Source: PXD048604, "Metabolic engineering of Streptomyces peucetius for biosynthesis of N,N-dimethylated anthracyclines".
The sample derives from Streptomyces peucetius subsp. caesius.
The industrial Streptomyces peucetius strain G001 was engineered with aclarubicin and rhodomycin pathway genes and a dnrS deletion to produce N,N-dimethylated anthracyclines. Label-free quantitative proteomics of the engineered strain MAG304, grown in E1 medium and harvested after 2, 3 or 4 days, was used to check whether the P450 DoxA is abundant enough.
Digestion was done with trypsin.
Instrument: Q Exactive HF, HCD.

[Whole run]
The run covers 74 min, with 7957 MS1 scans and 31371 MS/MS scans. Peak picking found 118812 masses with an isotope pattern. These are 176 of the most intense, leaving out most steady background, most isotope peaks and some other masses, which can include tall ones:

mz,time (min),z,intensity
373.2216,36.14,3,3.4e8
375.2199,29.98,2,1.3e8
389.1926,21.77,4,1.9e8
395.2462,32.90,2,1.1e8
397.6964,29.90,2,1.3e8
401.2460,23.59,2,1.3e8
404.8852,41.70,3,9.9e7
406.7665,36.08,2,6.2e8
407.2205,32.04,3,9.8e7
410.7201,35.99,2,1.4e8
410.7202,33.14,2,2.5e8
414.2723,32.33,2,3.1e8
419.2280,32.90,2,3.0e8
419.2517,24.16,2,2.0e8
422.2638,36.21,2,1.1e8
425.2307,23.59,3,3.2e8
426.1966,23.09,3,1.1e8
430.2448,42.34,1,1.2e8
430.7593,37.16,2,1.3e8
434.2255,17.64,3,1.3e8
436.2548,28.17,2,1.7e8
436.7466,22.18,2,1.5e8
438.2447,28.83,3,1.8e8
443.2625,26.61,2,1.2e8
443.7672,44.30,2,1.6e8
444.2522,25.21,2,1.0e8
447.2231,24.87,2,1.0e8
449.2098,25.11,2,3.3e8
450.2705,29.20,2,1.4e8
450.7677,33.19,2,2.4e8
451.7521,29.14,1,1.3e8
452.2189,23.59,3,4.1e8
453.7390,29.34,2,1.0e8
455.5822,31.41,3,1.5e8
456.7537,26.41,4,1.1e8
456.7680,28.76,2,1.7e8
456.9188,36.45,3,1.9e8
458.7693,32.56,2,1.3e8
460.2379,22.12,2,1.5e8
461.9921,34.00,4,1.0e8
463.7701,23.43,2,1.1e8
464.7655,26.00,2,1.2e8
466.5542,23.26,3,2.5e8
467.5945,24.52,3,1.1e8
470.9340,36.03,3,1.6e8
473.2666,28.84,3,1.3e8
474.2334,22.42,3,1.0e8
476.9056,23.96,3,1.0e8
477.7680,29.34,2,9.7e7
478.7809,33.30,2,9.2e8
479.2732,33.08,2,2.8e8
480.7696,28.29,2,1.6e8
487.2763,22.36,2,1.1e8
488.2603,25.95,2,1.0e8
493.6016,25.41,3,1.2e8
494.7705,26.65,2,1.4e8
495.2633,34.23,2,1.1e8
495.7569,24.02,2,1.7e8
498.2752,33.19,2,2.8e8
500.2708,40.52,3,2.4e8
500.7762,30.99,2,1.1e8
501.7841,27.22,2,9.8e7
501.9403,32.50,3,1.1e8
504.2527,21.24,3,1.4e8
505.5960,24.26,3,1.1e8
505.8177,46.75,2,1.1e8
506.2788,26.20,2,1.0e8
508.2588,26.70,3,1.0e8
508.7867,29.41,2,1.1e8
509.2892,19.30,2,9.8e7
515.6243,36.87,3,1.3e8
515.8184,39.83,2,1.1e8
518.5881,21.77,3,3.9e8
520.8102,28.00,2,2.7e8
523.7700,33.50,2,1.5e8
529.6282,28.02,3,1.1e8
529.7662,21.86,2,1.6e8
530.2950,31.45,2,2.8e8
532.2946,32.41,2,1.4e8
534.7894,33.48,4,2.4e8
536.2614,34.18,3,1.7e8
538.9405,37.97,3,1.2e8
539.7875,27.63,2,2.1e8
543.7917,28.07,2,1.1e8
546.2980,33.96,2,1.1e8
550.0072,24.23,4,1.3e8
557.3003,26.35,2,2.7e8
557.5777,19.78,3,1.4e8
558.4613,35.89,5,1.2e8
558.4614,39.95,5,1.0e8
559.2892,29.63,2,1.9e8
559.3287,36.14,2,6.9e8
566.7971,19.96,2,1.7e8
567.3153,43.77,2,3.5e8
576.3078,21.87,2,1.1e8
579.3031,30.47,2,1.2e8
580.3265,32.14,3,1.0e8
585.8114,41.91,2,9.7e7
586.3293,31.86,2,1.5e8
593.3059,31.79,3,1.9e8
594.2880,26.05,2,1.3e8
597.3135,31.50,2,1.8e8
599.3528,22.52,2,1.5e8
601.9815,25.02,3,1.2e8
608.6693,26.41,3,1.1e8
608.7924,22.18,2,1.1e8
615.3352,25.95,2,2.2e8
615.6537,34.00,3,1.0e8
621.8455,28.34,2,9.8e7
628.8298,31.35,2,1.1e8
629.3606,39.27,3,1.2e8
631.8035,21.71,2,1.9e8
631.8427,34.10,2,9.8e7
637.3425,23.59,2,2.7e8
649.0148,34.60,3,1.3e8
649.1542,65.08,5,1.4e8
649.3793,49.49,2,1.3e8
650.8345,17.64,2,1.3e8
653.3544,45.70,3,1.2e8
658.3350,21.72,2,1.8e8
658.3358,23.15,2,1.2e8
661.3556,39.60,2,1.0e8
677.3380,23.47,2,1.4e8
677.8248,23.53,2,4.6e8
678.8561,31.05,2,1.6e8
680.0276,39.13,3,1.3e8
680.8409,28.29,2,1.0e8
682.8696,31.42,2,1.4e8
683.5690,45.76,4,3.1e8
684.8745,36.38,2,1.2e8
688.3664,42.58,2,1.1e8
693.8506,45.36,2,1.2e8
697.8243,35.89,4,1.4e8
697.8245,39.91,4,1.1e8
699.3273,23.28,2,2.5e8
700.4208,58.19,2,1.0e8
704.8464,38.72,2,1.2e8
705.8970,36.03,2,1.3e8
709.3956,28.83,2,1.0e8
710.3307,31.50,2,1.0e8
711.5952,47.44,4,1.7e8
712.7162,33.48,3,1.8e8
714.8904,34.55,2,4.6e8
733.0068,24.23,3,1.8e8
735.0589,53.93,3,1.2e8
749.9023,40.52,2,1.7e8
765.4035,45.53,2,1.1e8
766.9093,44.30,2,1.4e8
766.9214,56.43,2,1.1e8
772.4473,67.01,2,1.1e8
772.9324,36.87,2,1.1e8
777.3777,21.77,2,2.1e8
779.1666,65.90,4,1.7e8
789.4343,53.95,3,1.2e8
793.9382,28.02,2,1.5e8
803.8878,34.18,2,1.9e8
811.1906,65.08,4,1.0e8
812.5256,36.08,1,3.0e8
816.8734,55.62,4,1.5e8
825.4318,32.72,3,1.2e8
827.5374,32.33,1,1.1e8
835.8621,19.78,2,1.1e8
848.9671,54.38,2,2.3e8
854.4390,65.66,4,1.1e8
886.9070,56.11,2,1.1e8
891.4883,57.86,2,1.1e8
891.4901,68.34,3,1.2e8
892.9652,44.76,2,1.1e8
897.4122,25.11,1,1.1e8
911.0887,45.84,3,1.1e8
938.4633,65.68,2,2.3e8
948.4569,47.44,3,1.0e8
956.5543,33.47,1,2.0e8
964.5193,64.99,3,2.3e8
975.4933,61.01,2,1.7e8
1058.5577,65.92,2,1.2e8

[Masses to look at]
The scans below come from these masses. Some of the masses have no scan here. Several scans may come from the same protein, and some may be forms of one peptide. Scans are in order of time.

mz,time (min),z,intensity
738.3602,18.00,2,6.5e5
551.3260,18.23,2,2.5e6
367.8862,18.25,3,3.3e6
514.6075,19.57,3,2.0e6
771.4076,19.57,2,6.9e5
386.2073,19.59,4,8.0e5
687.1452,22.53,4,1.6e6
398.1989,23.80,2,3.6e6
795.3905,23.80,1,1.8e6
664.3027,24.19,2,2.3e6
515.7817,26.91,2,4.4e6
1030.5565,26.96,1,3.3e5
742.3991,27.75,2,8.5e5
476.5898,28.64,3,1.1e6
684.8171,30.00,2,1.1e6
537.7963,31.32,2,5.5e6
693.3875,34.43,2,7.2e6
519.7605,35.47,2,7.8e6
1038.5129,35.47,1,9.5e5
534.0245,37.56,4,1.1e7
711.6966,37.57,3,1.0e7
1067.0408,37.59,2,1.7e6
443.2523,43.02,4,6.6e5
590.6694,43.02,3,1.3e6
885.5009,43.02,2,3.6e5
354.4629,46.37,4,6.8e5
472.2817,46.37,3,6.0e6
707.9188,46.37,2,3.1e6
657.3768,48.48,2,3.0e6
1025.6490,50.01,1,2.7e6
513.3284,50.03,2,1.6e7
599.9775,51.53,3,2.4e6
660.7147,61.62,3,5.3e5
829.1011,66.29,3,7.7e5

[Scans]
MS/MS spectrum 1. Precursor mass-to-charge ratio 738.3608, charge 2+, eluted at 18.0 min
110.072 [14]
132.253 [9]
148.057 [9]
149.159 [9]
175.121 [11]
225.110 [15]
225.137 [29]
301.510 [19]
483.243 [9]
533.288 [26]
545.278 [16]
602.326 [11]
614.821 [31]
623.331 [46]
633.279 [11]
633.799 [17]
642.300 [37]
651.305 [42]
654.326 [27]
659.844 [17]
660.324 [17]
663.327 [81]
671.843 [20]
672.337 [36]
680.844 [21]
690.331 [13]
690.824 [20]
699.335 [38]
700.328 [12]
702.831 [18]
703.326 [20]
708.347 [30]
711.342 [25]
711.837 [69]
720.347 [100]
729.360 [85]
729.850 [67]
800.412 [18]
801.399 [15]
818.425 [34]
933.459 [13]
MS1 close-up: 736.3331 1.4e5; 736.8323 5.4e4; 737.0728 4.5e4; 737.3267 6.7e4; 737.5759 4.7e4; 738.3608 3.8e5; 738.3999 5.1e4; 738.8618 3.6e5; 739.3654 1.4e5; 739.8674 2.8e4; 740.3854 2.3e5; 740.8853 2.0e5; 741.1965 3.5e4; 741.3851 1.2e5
Sequence: unknown

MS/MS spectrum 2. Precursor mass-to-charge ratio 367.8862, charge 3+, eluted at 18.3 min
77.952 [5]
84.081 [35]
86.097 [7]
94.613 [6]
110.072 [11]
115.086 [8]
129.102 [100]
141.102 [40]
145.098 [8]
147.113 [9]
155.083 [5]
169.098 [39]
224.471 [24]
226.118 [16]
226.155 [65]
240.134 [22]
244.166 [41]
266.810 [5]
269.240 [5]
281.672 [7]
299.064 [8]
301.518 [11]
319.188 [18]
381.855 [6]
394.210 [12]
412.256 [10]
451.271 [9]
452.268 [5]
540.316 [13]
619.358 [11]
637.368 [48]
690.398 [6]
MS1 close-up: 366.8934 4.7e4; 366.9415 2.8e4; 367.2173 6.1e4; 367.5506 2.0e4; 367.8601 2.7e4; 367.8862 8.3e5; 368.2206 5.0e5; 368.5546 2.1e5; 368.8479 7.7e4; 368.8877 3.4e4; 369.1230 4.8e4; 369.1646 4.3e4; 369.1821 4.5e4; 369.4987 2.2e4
Sequence: PAAPKPGAPAPK (almost certain)
Source protein: Translation initiation factor IF-2 (infB, A0ABY6IDD9)
Fragment matches: imm. K-NH3 at 84.08, y1-H2O at 129.10, a2 at 141.10, y1 at 147.11, PG internal at 155.08, b2 at 169.10, PGA internal at 226.12, y2-H2O at 226.16, b3 at 240.13, y2 at 244.17, b6 2+ at 281.67, y7 2+ at 319.19, PGAPA internal at 394.21, y4 at 412.26, PKPGA internal at 451.27, y6 at 540.32, b7 at 619.36, y7 at 637.37, b8 at 690.40

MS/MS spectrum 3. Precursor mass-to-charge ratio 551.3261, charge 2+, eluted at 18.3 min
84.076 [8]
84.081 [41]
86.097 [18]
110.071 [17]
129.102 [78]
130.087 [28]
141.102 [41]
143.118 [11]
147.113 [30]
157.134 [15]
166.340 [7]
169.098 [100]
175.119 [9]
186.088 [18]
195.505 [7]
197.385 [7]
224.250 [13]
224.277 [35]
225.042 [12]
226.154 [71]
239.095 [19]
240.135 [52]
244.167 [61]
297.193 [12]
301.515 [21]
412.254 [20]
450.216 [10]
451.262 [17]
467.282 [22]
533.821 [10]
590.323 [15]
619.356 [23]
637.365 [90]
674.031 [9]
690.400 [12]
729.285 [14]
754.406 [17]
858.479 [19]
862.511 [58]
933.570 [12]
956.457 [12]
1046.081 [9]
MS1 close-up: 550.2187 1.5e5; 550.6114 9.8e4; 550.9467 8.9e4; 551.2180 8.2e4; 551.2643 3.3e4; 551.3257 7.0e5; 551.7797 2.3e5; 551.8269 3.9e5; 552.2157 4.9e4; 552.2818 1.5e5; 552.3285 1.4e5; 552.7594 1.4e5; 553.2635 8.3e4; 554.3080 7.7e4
Same neutral mass as scan 2, at another charge and at about the same time. The peaks in common include scan 2's b2, b3, b7, b8, y1, y2, y4 and y7.
Sequence: PAAPKPGAPAPK (almost certain)
Source protein: Translation initiation factor IF-2 (infB, A0ABY6IDD9)
Fragment matches: imm. K-NH3 at 84.08, y1-H2O at 129.10, y1-NH3 at 130.09, a2 at 141.10, y1 at 147.11, b2 at 169.10, y2-H2O at 226.15, b3 at 240.14, y2 at 244.17, y3-H2O at 297.19, y4 at 412.25, y10 2+ at 467.28, b7 at 619.36, y7 at 637.37, b8 at 690.40, b10 at 858.48, y9 at 862.51, y10 at 933.57

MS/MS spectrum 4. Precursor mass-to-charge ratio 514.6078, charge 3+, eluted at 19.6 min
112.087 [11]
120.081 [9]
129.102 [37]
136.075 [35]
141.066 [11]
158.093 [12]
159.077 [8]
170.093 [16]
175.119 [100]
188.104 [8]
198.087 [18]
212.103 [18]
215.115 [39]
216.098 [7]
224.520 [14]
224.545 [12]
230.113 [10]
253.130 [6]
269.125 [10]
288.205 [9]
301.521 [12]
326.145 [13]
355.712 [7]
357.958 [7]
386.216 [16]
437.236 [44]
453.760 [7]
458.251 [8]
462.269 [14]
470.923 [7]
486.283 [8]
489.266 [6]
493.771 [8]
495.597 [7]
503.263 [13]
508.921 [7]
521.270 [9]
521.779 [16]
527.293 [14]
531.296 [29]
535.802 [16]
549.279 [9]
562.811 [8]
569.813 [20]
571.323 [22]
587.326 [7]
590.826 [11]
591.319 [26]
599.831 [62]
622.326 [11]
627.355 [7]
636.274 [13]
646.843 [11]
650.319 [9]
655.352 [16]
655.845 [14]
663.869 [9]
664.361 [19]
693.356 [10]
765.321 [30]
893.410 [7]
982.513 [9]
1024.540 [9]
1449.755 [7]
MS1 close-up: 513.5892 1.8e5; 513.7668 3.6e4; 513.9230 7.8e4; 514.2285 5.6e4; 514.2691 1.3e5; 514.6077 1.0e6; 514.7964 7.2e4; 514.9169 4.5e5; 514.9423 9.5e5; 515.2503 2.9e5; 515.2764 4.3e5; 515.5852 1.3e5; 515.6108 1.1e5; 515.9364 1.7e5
Sequence: GGTQGAFGRPGGPARR (highly likely)
Source protein: Translation initiation factor IF-2 (infB, A0ABY6IDD9)
Fragment matches: imm. R-NH3 at 112.09, imm. F at 120.08, y1-NH3 at 158.09, y1 at 175.12, a3 at 188.10, b3-H2O at 198.09, PGG internal at 212.10, b3 at 216.10, b4-H2O at 326.15, y7 2+ at 355.71, y9-NH3 2+ at 453.76, FGRP internal at 458.25, y9 2+ at 462.27, y15 3+ at 495.60, y10-NH3 2+ at 527.29, y10 2+ at 535.80, y11-NH3 2+ at 562.81, y11 2+ at 571.32, y12-NH3 2+ at 591.32, y12 2+ at 599.83, y13-NH3 2+ at 655.35, y13 2+ at 663.87

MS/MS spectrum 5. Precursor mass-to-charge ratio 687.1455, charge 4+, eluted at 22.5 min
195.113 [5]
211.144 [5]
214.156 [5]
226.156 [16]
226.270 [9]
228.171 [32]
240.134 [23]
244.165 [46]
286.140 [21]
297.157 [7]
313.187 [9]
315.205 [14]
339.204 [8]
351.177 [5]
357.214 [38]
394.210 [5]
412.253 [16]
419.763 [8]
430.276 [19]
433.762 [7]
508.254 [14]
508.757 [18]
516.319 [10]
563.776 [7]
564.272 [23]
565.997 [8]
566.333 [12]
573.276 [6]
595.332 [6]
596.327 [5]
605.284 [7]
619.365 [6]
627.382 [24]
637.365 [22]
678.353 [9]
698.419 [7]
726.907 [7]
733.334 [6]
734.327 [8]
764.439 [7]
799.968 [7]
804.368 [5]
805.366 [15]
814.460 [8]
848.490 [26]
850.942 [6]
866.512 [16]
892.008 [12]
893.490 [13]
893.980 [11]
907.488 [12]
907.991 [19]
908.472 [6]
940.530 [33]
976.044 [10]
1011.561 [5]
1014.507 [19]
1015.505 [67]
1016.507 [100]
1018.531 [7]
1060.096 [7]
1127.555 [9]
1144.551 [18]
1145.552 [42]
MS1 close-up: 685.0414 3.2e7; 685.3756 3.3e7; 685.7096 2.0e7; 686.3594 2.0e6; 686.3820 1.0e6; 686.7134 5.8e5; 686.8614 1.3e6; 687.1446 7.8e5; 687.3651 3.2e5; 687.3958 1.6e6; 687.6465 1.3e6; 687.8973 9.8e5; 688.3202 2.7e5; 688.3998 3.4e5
Sequence: K(me)ATPSKPAAPSPAQAARPAAPKPGAPAPK (less likely); or KATPSK(me)PAAPSPAQAARPAAPKPGAPAPK (less likely)
The site of the modification is ambiguous.
Source protein: Translation initiation factor IF-2 (infB, A0ABY6IDD9), if the peptide is right
Fragment matches for the leading candidate: b2 at 214.16, y2-H2O at 226.16, PAA internal at 240.13, y2 at 244.17, TPS internal at 286.14, PAQ internal at 297.16, PSK internal at 313.19, b3 at 315.21, PGAPA internal at 394.21, b4 at 412.25, b9 2+ at 433.76, y18 3+ at 566.00, y18 3+ 13C at 566.33, PAQAAR internal at 595.33, b6 at 627.38, y7 at 637.37, y16 2+ at 764.44, y17 2+ at 799.97, b17-NH3 2+ at 814.46, y18 2+ at 848.49, b9 at 866.51, y19 2+ at 892.01, y20 2+ at 940.53, y21 2+ at 976.04, y22 2+ at 1011.56, y23 2+ at 1060.10

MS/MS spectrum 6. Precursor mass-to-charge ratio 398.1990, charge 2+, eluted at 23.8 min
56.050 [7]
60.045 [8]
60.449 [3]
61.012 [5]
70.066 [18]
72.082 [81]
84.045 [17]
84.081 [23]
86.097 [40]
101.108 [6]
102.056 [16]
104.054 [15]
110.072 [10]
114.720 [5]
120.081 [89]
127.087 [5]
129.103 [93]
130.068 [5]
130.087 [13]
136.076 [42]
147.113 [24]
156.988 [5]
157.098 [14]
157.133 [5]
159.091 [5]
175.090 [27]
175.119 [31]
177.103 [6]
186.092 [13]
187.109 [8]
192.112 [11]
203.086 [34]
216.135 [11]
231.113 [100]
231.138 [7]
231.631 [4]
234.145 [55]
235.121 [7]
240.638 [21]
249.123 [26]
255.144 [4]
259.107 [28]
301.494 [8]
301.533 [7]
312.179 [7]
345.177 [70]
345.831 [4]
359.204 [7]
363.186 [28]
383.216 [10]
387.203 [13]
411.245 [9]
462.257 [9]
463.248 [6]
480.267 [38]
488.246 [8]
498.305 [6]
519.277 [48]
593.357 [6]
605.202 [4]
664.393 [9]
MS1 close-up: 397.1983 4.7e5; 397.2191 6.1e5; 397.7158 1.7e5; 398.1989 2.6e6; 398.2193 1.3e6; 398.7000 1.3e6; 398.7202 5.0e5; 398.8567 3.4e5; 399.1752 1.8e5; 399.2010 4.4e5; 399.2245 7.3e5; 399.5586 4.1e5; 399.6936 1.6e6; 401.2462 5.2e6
Sequence: EFGVESK (highly likely)
Source protein: Translation initiation factor IF-2 (infB, A0ABY6IDD9)
Fragment matches: imm. S at 60.05, imm. V at 72.08, imm. E-H2O at 84.05, imm. K-NH3 at 84.08, imm. K at 101.11, a1 at 102.06, imm. F at 120.08, y1-H2O at 129.10, y1-NH3 at 130.09, y1 at 147.11, GV internal at 157.10, y2-H2O at 216.14, y4 2+ at 231.63, y2 at 234.15, a2 at 249.12, b2-H2O at 259.11, y3-H2O at 345.18, y3 at 363.19, y4 at 462.26, y5 at 519.28

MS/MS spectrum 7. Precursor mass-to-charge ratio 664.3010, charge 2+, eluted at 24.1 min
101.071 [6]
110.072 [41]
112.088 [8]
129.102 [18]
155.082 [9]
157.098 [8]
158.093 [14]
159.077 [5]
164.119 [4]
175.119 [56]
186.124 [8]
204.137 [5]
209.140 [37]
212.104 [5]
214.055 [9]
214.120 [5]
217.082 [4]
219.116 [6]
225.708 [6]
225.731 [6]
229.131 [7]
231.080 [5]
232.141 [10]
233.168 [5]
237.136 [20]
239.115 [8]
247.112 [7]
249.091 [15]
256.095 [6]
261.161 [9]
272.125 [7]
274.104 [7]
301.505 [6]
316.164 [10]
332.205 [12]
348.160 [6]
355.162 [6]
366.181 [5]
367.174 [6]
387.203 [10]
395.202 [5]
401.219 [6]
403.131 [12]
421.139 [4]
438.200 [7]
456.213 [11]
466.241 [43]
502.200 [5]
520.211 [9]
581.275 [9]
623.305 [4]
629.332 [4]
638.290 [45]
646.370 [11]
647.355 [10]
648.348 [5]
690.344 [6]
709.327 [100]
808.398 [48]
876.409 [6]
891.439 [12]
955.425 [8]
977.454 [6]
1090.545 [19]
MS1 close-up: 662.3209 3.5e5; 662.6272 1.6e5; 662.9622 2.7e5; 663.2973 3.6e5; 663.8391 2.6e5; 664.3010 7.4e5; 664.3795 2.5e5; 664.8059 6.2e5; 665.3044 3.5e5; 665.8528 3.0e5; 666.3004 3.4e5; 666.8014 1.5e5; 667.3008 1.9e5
Sequence: VGDTM(ox)VAGDAYGR (almost certain)
Source protein: Translation initiation factor IF-2 (infB, A0ABY6IDD9)
Fragment matches: imm. R-NH3 at 112.09, a2 at 129.10, b2 at 157.10, y1-NH3 at 158.09, y1 at 175.12, DT internal at 217.08, M(ox)V-CO internal at 219.12, TM(ox)-H2O internal at 231.08, y2 at 232.14, M(ox)V internal at 247.11, TM(ox) internal at 249.09, GDT-H2O internal at 256.10, b3 at 272.13, GDT internal at 274.10, TM(ox)V internal at 348.16, y7 2+ at 355.16, y3 at 395.20, GDTM(ox) internal at 421.14, b5-CH4SO at 456.21, y4 at 466.24, b5-H2O at 502.20, b5 at 520.21, y5 at 581.28, y6 at 638.29, y7 at 709.33, y8 at 808.40, y9-CH4SO at 891.44, y9 at 955.43
Probable co-eluting peptide: HVLTADDEATVR (2+, m/z 663.84): b2 at 237.14, y6 at 690.34, y8 at 876.41, y9 at 977.45, y10 at 1090.55

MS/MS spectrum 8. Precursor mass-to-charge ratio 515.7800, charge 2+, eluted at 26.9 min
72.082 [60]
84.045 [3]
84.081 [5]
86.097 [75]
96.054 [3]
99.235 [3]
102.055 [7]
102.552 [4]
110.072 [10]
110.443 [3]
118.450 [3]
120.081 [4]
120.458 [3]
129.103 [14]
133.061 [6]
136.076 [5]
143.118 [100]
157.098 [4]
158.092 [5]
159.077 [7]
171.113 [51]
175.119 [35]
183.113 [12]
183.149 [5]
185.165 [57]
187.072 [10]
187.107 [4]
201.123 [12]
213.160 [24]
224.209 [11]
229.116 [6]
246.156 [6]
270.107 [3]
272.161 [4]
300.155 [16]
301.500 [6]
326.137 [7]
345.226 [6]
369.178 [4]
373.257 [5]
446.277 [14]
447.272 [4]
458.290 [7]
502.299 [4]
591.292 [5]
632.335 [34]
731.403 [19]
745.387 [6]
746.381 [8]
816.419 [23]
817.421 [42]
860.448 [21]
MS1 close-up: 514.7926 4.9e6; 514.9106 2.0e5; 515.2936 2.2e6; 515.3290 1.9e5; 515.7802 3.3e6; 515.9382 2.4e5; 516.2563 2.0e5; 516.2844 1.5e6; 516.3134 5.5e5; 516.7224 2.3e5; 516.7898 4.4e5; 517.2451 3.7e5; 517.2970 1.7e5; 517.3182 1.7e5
Sequence: AVEVDATVAR (almost certain)
Fragment matches: imm. V at 72.08, imm. E-H2O at 84.05, imm. E at 102.06, a2 at 143.12, y1-NH3 at 158.09, DA-CO internal at 159.08, b2 at 171.11, y1 at 175.12, TV-H2O internal at 183.11, DA internal at 187.07, TV internal at 201.12, y2 at 246.16, a3 at 272.16, b3 at 300.16, y3 at 345.23, y4 at 446.28, y6 at 632.34, y7 at 731.40, y8 at 860.45

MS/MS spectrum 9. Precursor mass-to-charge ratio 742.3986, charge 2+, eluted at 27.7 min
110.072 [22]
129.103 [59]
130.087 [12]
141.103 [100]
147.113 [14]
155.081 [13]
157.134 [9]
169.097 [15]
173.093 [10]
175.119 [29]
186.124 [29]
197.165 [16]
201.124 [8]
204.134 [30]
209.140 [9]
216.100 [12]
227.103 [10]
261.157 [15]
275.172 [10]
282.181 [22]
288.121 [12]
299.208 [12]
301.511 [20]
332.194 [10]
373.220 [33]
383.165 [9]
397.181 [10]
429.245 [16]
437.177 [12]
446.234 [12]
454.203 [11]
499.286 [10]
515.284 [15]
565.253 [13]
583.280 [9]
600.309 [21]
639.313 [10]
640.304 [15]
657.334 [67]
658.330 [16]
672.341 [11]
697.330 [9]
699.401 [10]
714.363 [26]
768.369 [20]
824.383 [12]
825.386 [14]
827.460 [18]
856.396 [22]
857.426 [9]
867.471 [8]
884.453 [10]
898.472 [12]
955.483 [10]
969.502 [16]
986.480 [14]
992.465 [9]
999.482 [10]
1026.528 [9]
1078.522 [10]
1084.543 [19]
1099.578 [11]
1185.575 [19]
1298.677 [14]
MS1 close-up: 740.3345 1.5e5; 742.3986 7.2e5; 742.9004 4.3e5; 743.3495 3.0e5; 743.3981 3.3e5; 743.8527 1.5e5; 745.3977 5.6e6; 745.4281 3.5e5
Sequence: (cam)-KLTDALQGPGGNAGK (more likely than not); or K(cam)LTDALQGPGGNAGK (less likely)
The site of the modification is ambiguous.
Source protein: Translation initiation factor IF-2 (infB, A0ABY6IDD9)
Fragment matches for the leading candidate: y1-H2O at 129.10, y1-NH3 at 130.09, y1 at 147.11, b1 at 186.12, y2 at 204.13, y3 at 275.17, b2-NH3 at 282.18, TDA internal at 288.12, b2 at 299.21, PGGNA internal at 397.18, y5 at 446.23, PGGNAG internal at 454.20, b4 at 515.28, y7-NH3 at 583.28, y7 at 600.31, y8-NH3 at 640.30, y8 at 657.33, b6 at 699.40, y9-NH3 at 768.37, b7 at 827.46, b8-NH3 at 867.47, y10 at 898.47, y11 at 969.50, y12 at 1084.54, y13 at 1185.58, y14 at 1298.68

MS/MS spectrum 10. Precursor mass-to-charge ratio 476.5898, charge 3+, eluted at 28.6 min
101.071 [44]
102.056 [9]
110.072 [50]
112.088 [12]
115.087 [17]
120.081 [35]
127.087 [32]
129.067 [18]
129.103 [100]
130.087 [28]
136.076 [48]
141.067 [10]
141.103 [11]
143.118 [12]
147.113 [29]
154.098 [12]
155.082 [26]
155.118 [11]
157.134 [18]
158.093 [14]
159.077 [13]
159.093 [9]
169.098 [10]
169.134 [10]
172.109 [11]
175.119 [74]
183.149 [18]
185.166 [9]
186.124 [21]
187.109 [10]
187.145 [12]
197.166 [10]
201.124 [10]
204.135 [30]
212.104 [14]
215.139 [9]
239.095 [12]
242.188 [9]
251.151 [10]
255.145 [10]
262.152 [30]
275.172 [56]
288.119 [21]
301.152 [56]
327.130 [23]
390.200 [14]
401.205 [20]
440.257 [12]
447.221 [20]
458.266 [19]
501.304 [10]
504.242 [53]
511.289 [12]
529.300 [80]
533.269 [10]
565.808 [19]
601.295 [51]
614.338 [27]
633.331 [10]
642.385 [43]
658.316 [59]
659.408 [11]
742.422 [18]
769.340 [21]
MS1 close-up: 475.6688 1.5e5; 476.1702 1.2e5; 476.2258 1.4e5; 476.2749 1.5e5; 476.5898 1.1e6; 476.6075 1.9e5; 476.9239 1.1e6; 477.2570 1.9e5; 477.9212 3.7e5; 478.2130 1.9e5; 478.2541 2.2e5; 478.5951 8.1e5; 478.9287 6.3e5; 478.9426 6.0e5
Sequence: KLTDALQGPGGN(deam)AGK (almost certain)
Source protein: Translation initiation factor IF-2 (infB, A0ABY6IDD9)
Fragment matches: imm. Q at 101.07, y1-H2O at 129.10, y1-NH3 at 130.09, y1 at 147.11, y2-H2O at 186.12, y2-NH3 at 187.11, y2 at 204.14, GPG internal at 212.10, b2 at 242.19, y3 at 275.17, TDA internal at 288.12, y7 2+ at 301.15, PGGN(deam) internal at 327.13, y4 at 390.20, LTDA internal at 401.21, y5 at 447.22, b4 at 458.27, a5 at 501.30, y6 at 504.24, b5-H2O at 511.29, b5 at 529.30, y7 at 601.30, b6 at 642.39, y8 at 658.32

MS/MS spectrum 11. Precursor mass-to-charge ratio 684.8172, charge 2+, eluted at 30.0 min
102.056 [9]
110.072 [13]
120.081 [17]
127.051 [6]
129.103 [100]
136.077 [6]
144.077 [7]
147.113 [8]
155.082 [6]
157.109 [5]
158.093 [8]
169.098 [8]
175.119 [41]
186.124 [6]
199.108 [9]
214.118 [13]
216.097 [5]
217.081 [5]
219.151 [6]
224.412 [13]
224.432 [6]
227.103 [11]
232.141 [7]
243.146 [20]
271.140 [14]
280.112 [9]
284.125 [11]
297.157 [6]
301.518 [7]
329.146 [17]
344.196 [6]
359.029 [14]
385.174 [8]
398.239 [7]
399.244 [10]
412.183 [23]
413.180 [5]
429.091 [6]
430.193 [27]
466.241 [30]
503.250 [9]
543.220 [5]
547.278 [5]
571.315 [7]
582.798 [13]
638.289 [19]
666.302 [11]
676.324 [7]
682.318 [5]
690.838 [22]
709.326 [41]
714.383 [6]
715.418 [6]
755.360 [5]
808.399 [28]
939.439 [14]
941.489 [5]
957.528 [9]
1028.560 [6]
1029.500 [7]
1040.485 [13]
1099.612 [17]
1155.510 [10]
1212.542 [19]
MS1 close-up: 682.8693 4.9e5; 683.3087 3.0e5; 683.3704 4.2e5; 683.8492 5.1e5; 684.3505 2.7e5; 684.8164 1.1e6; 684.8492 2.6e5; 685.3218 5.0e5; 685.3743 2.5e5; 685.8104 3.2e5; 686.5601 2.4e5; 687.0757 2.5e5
Relative to scan 7, this peptide measures about 41.03 Da heavier. Shared peaks include that scan's y1, y2, y4, y6, y7 and y8.
Sequence: (cam)-VGDTMVAGDAYGR (highly likely)
Source protein: Translation initiation factor IF-2 (infB, A0ABY6IDD9)
Fragment matches: a1 at 129.10, imm. Y at 136.08, y1-H2O at 157.11, y1-NH3 at 158.09, y1 at 175.12, a2 at 186.12, b2 at 214.12, DT internal at 217.08, y2 at 232.14, b3 at 329.15, b4-H2O at 412.18, b4 at 430.19, y4 at 466.24, b5-H2O at 543.22, y6 at 638.29, y7 at 709.33, y8 at 808.40, y9 at 939.44, y10 at 1040.49, y11 at 1155.51, y12 at 1212.54

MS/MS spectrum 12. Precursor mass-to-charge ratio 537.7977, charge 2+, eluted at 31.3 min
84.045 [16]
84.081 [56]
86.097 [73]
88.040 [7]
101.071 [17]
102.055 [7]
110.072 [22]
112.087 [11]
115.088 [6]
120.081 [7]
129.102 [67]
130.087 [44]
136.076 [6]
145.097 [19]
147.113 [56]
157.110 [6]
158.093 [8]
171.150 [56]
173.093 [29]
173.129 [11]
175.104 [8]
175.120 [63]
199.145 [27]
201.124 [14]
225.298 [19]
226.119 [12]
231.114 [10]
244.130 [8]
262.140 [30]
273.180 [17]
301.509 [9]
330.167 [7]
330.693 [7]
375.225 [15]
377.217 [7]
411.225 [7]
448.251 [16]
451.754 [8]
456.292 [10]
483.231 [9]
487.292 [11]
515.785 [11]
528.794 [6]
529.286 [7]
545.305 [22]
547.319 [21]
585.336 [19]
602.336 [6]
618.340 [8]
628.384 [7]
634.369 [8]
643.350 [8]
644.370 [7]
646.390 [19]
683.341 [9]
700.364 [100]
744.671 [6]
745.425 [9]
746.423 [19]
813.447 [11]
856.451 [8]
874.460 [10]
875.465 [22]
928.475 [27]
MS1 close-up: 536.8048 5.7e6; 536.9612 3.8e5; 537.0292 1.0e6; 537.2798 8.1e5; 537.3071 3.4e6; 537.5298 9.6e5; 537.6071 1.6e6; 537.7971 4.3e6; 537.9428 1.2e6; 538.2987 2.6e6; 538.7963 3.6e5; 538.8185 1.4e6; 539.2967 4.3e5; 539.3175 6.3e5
Sequence: RVSLEDLDK (highly likely)
Source protein: Translation initiation factor IF-2 (infB, A0ABY6IDD9)
Fragment matches: imm. E-H2O at 84.05, imm. K-NH3 at 84.08, imm. L/I at 86.10, imm. D at 88.04, imm. E at 102.06, imm. R-NH3 at 112.09, y1-H2O at 129.10, y1-NH3 at 130.09, y1 at 147.11, y2-H2O at 244.13, y2 at 262.14, SLE internal at 330.17, y3 at 375.23, b4 at 456.29, precursor-H2O 2+ at 528.79, b5 at 585.34, b6-NH3 at 683.34, b6 at 700.36, b7 at 813.45, b8 at 928.48

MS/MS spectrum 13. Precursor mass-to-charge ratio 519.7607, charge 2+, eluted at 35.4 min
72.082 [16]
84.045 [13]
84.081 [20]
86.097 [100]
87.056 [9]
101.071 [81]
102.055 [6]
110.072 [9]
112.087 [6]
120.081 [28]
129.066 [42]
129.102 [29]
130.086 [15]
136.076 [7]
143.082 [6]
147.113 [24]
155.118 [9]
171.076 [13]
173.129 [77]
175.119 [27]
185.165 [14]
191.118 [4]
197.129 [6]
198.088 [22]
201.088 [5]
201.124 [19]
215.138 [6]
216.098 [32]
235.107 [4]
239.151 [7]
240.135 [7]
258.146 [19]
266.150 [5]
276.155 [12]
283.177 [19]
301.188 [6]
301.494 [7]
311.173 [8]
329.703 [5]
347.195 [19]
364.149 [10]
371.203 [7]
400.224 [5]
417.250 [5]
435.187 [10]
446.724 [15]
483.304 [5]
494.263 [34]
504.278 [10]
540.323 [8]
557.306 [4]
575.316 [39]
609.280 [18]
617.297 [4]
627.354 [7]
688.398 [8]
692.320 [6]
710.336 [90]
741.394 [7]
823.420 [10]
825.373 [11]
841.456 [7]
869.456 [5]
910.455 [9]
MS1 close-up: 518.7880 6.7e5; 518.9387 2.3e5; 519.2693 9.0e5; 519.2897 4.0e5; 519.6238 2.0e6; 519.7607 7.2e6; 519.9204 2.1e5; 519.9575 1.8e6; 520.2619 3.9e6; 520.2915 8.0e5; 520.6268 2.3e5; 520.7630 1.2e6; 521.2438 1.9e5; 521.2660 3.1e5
Sequence: GASLTDFAEK (almost certain)
Source protein: Translation initiation factor IF-2 (infB, A0ABY6IDD9)
Fragment matches: imm. E-H2O at 84.05, imm. K-NH3 at 84.08, imm. L/I at 86.10, a2 at 101.07, imm. E at 102.06, imm. F at 120.08, b2 at 129.07, y1-H2O at 129.10, y1-NH3 at 130.09, y1 at 147.11, SL-CO internal at 173.13, LT-H2O internal at 197.13, b3-H2O at 198.09, AE internal at 201.09, SL internal at 201.12, LT internal at 215.14, b3 at 216.10, y2-H2O at 258.15, y2 at 276.16, b4-H2O at 311.17, y3 at 347.20, TDF internal at 364.15, TDFA internal at 435.19, y8-H2O 2+ at 446.72, y4 at 494.26, y5 at 609.28, b7 at 692.32, y6 at 710.34, y7 at 823.42, y8 at 910.46

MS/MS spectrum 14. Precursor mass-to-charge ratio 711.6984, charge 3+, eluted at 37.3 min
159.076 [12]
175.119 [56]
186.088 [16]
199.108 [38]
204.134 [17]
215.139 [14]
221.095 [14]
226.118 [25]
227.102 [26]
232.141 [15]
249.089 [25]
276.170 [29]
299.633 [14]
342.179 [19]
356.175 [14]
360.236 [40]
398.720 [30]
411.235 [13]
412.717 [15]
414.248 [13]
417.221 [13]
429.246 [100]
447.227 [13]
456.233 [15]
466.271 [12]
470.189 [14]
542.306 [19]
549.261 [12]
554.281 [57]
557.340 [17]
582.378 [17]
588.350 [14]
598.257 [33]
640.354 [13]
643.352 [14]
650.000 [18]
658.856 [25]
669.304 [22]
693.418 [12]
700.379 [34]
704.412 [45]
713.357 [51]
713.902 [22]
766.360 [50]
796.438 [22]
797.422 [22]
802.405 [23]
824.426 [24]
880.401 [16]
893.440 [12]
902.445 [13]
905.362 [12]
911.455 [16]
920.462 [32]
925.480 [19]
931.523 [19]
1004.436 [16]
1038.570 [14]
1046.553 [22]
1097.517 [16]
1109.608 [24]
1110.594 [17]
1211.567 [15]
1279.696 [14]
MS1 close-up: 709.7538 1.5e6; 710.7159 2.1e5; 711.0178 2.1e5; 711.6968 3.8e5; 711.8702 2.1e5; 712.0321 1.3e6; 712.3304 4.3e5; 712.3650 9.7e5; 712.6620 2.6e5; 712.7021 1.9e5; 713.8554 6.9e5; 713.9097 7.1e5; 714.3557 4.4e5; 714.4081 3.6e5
Sequence: ANPEQDAQGIAIEAHLDKGR (almost certain)
Source protein: Translation initiation factor IF-2 (infB, A0ABY6IDD9)
Fragment matches: y1 at 175.12, b2 at 186.09, y2 at 232.14, y3 at 360.24, y7 2+ at 398.72, PEQD internal at 470.19, y5 at 588.35, y12 2+ at 640.35, y18 3+ at 650.00, y7 at 796.44, y15 2+ at 797.42, y8 at 925.48, y9 at 1038.57, y10 at 1109.61
Probable co-eluting peptide: ASGGSAESSGNVLVGYGTGAPAAR (3+, m/z 712.68): b2 at 159.08, y4 at 414.25, y6 at 542.31, y7 at 643.35, y8 at 700.38, b11 at 905.36, y10 at 920.46

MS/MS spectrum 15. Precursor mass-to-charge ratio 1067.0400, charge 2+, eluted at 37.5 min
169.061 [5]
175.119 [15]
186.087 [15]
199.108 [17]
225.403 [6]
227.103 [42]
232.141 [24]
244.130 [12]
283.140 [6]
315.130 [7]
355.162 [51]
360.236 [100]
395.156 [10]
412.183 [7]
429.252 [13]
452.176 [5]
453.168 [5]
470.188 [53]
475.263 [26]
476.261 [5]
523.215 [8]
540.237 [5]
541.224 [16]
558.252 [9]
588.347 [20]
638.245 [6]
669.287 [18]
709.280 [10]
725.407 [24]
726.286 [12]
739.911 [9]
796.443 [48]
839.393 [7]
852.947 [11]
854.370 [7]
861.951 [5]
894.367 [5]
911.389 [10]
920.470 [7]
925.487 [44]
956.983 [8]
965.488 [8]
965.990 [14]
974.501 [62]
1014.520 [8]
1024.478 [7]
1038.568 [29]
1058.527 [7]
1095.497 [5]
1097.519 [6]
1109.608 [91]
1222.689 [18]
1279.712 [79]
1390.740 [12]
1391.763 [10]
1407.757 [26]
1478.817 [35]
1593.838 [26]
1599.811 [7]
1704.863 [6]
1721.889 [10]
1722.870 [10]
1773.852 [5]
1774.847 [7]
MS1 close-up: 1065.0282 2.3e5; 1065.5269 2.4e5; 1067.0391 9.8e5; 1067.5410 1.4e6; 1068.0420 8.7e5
The same neutral mass as scan 14, in a different charge state and at about the same time. Shared peaks include that scan's y1, y2, y3, y5, y7, y8, y9 and y10.
Sequence: ANPEQDAQGIAIEAHLDKGR (almost certain)
Source protein: Translation initiation factor IF-2 (infB, A0ABY6IDD9)
Fragment matches: b2-NH3 at 169.06, y1 at 175.12, b2 at 186.09, PE-CO internal at 199.11, PE internal at 227.10, y2 at 232.14, DK internal at 244.13, b3 at 283.14, QDA internal at 315.13, PEQ internal at 355.16, y3 at 360.24, b4-NH3 at 395.16, b4 at 412.18, PEQD internal at 470.19, y4 at 475.26, b5-NH3 at 523.22, b5 at 540.24, PEQDA internal at 541.22, y5 at 588.35, b6-NH3 at 638.25, PEQDAQ internal at 669.29, b7-NH3 at 709.28, y6 at 725.41, y14 2+ at 739.91, y7 at 796.44, b8 at 854.37, b9-NH3 at 894.37, b9 at 911.39, y8 at 925.49, y18-H2O 2+ at 965.49, y18-NH3 2+ at 965.99, y18 2+ at 974.50, b10 at 1024.48, y9 at 1038.57, precursor-NH3 2+ at 1058.53, y10 at 1109.61, y11 at 1222.69, y12 at 1279.71, y13-NH3 at 1390.74, y14 at 1478.82, y15 at 1593.84, y16-NH3 at 1704.86, y16 at 1721.89, b17 at 1773.85, b17 13C at 1774.85

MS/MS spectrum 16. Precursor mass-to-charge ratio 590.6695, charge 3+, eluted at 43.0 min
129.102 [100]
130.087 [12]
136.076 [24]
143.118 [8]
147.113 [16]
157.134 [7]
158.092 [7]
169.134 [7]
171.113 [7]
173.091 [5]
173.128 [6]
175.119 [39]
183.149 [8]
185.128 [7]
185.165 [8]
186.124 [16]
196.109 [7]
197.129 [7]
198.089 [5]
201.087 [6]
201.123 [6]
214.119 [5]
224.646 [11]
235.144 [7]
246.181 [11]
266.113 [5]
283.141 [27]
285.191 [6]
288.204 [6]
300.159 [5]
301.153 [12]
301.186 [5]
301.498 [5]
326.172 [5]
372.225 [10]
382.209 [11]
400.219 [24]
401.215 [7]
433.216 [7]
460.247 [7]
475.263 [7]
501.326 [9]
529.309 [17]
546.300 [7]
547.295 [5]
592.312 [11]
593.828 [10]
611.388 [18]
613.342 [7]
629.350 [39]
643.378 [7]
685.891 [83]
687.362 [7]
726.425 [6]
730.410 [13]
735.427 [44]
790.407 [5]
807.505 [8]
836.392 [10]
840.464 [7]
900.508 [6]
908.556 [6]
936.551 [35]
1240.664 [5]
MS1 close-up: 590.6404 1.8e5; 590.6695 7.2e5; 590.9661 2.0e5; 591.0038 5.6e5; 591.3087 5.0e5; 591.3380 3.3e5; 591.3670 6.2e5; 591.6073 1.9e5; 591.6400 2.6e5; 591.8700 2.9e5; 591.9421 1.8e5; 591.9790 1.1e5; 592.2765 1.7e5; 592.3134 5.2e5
Sequence: DGKVIAESLNIEGLRR (almost certain)
Source protein: Translation initiation factor IF-2 (infB, A0ABY6IDD9)
Fragment matches: GL-CO internal at 143.12, IA-CO internal at 157.13, y1-NH3 at 158.09, GL internal at 171.11, AE-CO internal at 173.09, SL-CO internal at 173.13, y1 at 175.12, IA internal at 185.13, GK internal at 186.12, AE internal at 201.09, SL internal at 201.12, b3-H2O at 283.14, GKV internal at 285.19, b3 at 301.15, a4 at 372.23, b4-H2O at 382.21, b4 at 400.22, y4 at 501.33, y9 2+ at 529.31, y10 2+ at 593.83, y5-NH3 at 613.34, y11 2+ at 629.35, y12 2+ at 685.89, y6-NH3 at 726.43, y13 2+ at 735.43, y7-NH3 at 840.46, y11-NH3 at 1240.66

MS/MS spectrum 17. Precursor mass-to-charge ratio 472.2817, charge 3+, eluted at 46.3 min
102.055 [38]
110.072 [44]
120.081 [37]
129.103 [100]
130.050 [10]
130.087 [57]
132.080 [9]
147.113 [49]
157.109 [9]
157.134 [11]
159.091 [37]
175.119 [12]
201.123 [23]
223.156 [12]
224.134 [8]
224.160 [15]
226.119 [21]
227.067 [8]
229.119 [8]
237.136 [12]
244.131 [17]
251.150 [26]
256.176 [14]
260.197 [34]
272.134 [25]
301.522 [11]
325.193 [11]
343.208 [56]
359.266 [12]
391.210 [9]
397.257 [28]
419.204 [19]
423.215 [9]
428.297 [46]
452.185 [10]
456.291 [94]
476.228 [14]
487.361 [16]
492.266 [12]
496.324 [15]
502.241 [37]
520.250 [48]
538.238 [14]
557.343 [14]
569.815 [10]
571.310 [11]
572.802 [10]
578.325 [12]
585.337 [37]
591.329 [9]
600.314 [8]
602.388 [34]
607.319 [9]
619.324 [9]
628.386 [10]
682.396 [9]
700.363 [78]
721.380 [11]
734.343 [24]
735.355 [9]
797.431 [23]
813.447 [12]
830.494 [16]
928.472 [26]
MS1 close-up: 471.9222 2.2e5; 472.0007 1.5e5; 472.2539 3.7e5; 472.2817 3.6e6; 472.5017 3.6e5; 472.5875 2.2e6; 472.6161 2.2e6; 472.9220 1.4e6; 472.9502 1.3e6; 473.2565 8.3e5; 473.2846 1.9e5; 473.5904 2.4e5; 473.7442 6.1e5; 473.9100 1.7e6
Against scan 12, the neutral mass is about 340.24 Da heavier. Shared peaks include that scan's b4, b5, b6, b7, b8 and y1. Moved by the same mass: that scan's y2 to 602.39 (y5 here).
Sequence: RVSLEDLDKVLK (almost certain)
Source protein: Translation initiation factor IF-2 (infB, A0ABY6IDD9)
Fragment matches: imm. E at 102.06, b2-NH3 2+ at 120.08, y1-H2O at 129.10, y1-NH3 at 130.09, y1 at 147.11, SL internal at 201.12, DL internal at 229.12, DK internal at 244.13, b2 at 256.18, y2 at 260.20, b3-H2O at 325.19, b3 at 343.21, y3 at 359.27, a4 at 428.30, b4 at 456.29, y4 at 487.36, a5 at 557.34, b10-NH3 2+ at 569.82, b10 2+ at 578.33, b5 at 585.34, y5 at 602.39, b6 at 700.36, b7 at 813.45, y7 at 830.49, b8 at 928.47

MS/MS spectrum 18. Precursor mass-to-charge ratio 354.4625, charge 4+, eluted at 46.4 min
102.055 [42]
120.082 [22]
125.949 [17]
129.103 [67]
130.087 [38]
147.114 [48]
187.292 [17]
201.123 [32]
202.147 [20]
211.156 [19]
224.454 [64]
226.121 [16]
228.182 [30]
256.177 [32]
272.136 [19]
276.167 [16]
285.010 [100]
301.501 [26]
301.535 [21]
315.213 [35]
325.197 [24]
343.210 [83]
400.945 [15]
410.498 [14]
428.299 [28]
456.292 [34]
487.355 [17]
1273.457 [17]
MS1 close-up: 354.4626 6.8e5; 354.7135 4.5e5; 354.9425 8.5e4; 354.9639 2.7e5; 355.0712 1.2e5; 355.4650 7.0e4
Same neutral mass as scan 17, at another charge and at about the same time. Shared peaks include scan 17's b2, b3, b4, y1 and y4.
Sequence: RVSLEDLDKVLK (highly likely)
Source protein: Translation initiation factor IF-2 (infB, A0ABY6IDD9)
Fragment matches: imm. E at 102.06, y1-H2O at 129.10, y1-NH3 at 130.09, y1 at 147.11, a2 at 228.18, b2 at 256.18, a3 at 315.21, b3-H2O at 325.20, b3 at 343.21, a4 at 428.30, b4 at 456.29, y4 at 487.36

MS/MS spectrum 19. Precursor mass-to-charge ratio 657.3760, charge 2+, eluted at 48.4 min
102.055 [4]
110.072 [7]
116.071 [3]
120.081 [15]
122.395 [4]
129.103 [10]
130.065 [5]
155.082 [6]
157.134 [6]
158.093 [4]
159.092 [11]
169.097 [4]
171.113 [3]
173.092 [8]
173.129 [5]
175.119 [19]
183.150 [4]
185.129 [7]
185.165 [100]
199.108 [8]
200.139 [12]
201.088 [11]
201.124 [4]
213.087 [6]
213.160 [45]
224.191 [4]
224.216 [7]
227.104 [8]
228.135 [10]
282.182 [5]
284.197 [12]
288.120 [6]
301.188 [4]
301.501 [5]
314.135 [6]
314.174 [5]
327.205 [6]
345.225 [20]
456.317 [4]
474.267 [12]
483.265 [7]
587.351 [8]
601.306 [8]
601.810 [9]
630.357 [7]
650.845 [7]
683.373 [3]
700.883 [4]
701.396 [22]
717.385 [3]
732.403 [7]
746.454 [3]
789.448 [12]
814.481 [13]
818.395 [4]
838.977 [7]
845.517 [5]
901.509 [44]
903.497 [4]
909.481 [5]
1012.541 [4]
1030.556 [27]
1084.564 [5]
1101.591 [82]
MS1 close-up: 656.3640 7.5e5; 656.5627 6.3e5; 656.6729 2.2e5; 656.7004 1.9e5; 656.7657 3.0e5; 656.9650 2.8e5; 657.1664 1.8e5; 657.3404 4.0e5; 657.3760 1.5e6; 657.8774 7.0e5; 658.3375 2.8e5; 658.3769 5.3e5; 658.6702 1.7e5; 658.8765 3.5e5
Sequence: VIAESLNIEGLR (almost certain)
Source protein: Translation initiation factor IF-2 (infB, A0ABY6IDD9)
Fragment matches: imm. E at 102.06, IA-CO internal at 157.13, y1-NH3 at 158.09, GL internal at 171.11, AE-CO internal at 173.09, SL-CO internal at 173.13, y1 at 175.12, IA internal at 185.13, a2 at 185.17, LN-CO internal at 200.14, AE internal at 201.09, SL internal at 201.12, b2 at 213.16, LN internal at 228.14, b3 at 284.20, AES internal at 288.12, IAE internal at 314.17, y3 at 345.23, y4 at 474.27, y5 at 587.35, y6 at 701.40, y7 at 814.48, y8 at 901.51, y9-H2O at 1012.54, y9 at 1030.56, y10-NH3 at 1084.56, y10 at 1101.59

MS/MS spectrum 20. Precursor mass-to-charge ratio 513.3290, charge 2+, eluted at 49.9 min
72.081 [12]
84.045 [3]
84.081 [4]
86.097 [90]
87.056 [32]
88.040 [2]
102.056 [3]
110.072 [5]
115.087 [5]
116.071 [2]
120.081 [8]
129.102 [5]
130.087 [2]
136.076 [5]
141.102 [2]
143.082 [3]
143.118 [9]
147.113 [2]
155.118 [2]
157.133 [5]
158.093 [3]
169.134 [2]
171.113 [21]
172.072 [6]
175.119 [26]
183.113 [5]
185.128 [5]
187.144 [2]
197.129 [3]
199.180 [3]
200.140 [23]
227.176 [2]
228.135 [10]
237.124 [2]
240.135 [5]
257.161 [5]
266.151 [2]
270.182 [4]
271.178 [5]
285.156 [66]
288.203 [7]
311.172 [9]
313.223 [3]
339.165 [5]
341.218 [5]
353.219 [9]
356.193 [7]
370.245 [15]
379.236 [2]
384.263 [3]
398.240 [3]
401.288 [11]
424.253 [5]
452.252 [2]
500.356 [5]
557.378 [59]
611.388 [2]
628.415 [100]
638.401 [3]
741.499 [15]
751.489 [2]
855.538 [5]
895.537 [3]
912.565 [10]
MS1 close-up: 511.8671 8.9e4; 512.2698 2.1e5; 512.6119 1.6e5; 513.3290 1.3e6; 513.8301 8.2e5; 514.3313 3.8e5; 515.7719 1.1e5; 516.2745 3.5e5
Sequence: LGNIAGVLIR (almost certain)
Source protein: Translation initiation factor IF-2 (infB, A0ABY6IDD9)
Fragment matches: imm. V at 72.08, imm. L/I at 86.10, imm. N at 87.06, a2 at 143.12, IA-CO internal at 157.13, y1-NH3 at 158.09, b2 at 171.11, GN internal at 172.07, y1 at 175.12, IA internal at 185.13, LI-CO internal at 199.18, NI-CO internal at 200.14, LI internal at 227.18, NI internal at 228.14, a3 at 257.16, GVL internal at 270.18, y2-NH3 at 271.18, b3 at 285.16, y2 at 288.20, IAGV internal at 341.22, GNIA internal at 356.19, a4 at 370.25, y3-NH3 at 384.26, b4 at 398.24, y3 at 401.29, b5-NH3 at 452.25, y4 at 500.36, y5 at 557.38, y6-NH3 at 611.39, y6 at 628.42, y7 at 741.50, y8 at 855.54, y9-NH3 at 895.54, y9 at 912.57

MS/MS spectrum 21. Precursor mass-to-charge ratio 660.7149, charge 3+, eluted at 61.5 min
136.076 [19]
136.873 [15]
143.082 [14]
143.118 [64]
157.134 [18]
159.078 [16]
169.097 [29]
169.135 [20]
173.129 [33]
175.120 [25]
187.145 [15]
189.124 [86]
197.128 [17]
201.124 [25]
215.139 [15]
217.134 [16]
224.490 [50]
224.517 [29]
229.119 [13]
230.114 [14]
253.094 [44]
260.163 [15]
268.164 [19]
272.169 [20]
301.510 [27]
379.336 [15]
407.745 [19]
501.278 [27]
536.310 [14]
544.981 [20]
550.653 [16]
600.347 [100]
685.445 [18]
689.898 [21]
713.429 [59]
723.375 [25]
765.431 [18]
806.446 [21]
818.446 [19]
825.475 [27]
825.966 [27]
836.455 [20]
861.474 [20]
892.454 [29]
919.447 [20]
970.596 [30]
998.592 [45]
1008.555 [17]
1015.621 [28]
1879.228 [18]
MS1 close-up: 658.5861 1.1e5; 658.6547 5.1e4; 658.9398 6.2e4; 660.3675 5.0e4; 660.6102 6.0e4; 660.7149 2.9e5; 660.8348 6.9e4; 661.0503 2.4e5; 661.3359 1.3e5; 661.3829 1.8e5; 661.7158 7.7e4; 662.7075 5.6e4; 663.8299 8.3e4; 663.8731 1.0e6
Sequence: TRATAVLTAIKHDLSAAAGL (highly likely)
Fragment matches: y2 at 189.12, SAA internal at 230.11, y3 at 260.16, b8 2+ at 407.75, b5 at 501.28, b6 at 600.35, b13 2+ at 689.90, b7 at 713.43, b16 2+ at 825.48, b10 at 998.59

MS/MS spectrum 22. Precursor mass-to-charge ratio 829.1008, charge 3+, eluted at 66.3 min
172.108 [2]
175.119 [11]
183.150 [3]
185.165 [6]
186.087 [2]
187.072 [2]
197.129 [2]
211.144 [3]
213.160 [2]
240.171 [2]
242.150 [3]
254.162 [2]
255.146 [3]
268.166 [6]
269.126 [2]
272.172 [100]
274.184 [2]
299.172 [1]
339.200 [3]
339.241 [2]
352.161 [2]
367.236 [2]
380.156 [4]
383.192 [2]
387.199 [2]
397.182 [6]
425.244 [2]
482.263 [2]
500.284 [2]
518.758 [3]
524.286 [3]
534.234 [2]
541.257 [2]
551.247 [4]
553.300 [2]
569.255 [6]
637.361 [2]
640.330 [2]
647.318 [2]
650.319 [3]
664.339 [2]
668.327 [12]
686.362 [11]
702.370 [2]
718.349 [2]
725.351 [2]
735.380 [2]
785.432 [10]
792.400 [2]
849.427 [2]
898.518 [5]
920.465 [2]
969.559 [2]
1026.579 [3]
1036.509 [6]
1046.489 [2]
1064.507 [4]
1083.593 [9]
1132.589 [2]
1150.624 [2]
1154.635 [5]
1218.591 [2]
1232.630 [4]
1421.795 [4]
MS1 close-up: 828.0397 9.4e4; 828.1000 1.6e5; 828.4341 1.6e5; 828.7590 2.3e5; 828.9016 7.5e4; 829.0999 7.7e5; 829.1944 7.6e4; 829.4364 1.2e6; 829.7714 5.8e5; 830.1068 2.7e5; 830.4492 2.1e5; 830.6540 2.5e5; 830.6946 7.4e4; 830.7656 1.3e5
Sequence: DADGPLVGPGNAPGLAGGALVWLDPR (almost certain)
Fragment matches: y1 at 175.12, PL-CO internal at 183.15, LV-CO internal at 185.17, NA internal at 186.09, b2 at 187.07, PL internal at 211.14, LV internal at 213.16, GLA internal at 242.15, y2-H2O at 254.16, y2-NH3 at 255.15, GPL internal at 268.17, PGN internal at 269.13, y2 at 272.17, GLAG internal at 299.17, GPLV internal at 367.24, DGPL internal at 383.19, y3 at 387.20, y4 at 500.28, b6-H2O at 551.25, b6 at 569.26, a7 at 640.33, b7-H2O at 650.32, b7 at 668.33, y5 at 686.36, b8 at 725.35, y6 at 785.43, y7 at 898.52, y8 at 969.56, y9 at 1026.58, a12 at 1036.51, b12-H2O at 1046.49, b12 at 1064.51, y10 at 1083.59, y11 at 1154.64, b14 at 1218.59, y14 at 1421.80

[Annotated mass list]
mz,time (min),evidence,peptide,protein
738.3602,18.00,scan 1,unlabelled,-
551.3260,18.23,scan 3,PAAPKPGAPAPK,infB
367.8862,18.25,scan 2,PAAPKPGAPAPK,infB
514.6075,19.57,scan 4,GGTQGAFGRPGGPARR,infB
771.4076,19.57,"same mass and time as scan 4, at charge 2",GGTQGAFGRPGGPARR,infB
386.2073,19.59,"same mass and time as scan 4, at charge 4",GGTQGAFGRPGGPARR,infB
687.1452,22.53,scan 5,K(me)ATPSKPAAPSPAQAARPAAPKPGAPAPK (only a guess),"infB, if the peptide is right"
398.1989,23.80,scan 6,EFGVESK,infB
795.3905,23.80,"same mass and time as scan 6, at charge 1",EFGVESK,infB
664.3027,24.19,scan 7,VGDTM(ox)VAGDAYGR,infB
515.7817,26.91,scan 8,AVEVDATVAR,-
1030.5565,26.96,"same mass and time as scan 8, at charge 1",AVEVDATVAR,-
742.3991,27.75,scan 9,(cam)-KLTDALQGPGGNAGK (site uncertain),infB
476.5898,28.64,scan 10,KLTDALQGPGGN(deam)AGK,infB
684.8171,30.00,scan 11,(cam)-VGDTMVAGDAYGR,infB
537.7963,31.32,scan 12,RVSLEDLDK,infB
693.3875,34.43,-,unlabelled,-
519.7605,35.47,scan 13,GASLTDFAEK,infB
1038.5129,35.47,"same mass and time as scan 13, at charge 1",GASLTDFAEK,infB
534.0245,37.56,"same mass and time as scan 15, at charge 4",ANPEQDAQGIAIEAHLDKGR,infB
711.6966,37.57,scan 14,ANPEQDAQGIAIEAHLDKGR,infB
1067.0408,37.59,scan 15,ANPEQDAQGIAIEAHLDKGR,infB
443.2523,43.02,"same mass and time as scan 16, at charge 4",DGKVIAESLNIEGLRR,infB
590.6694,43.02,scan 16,DGKVIAESLNIEGLRR,infB
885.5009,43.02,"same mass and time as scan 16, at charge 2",DGKVIAESLNIEGLRR,infB
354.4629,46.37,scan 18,RVSLEDLDKVLK,infB
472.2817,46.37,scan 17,RVSLEDLDKVLK,infB
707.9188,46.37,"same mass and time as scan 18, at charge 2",RVSLEDLDKVLK,infB
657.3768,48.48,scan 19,VIAESLNIEGLR,infB
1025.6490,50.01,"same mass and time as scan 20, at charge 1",LGNIAGVLIR,infB
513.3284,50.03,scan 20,LGNIAGVLIR,infB
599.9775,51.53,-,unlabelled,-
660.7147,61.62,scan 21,TRATAVLTAIKHDLSAAAGL,-
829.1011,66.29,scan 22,DADGPLVGPGNAPGLAGGALVWLDPR,-

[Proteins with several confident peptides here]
- Scans 2, 3, 4, 6, 7, 9, 10, 11, 12, 13, 14, 15, 16, 17, 18, 19 and 20: 12 peptides of Translation initiation factor IF-2 (infB, A0ABY6IDD9). These scans cover residues 12-18, 45-59, 86-97, 383-398, 436-445, 693-712, 727-739, 806-817, 945-954 and 969-984 of its 1025 residues. Scan 5 may belong here too.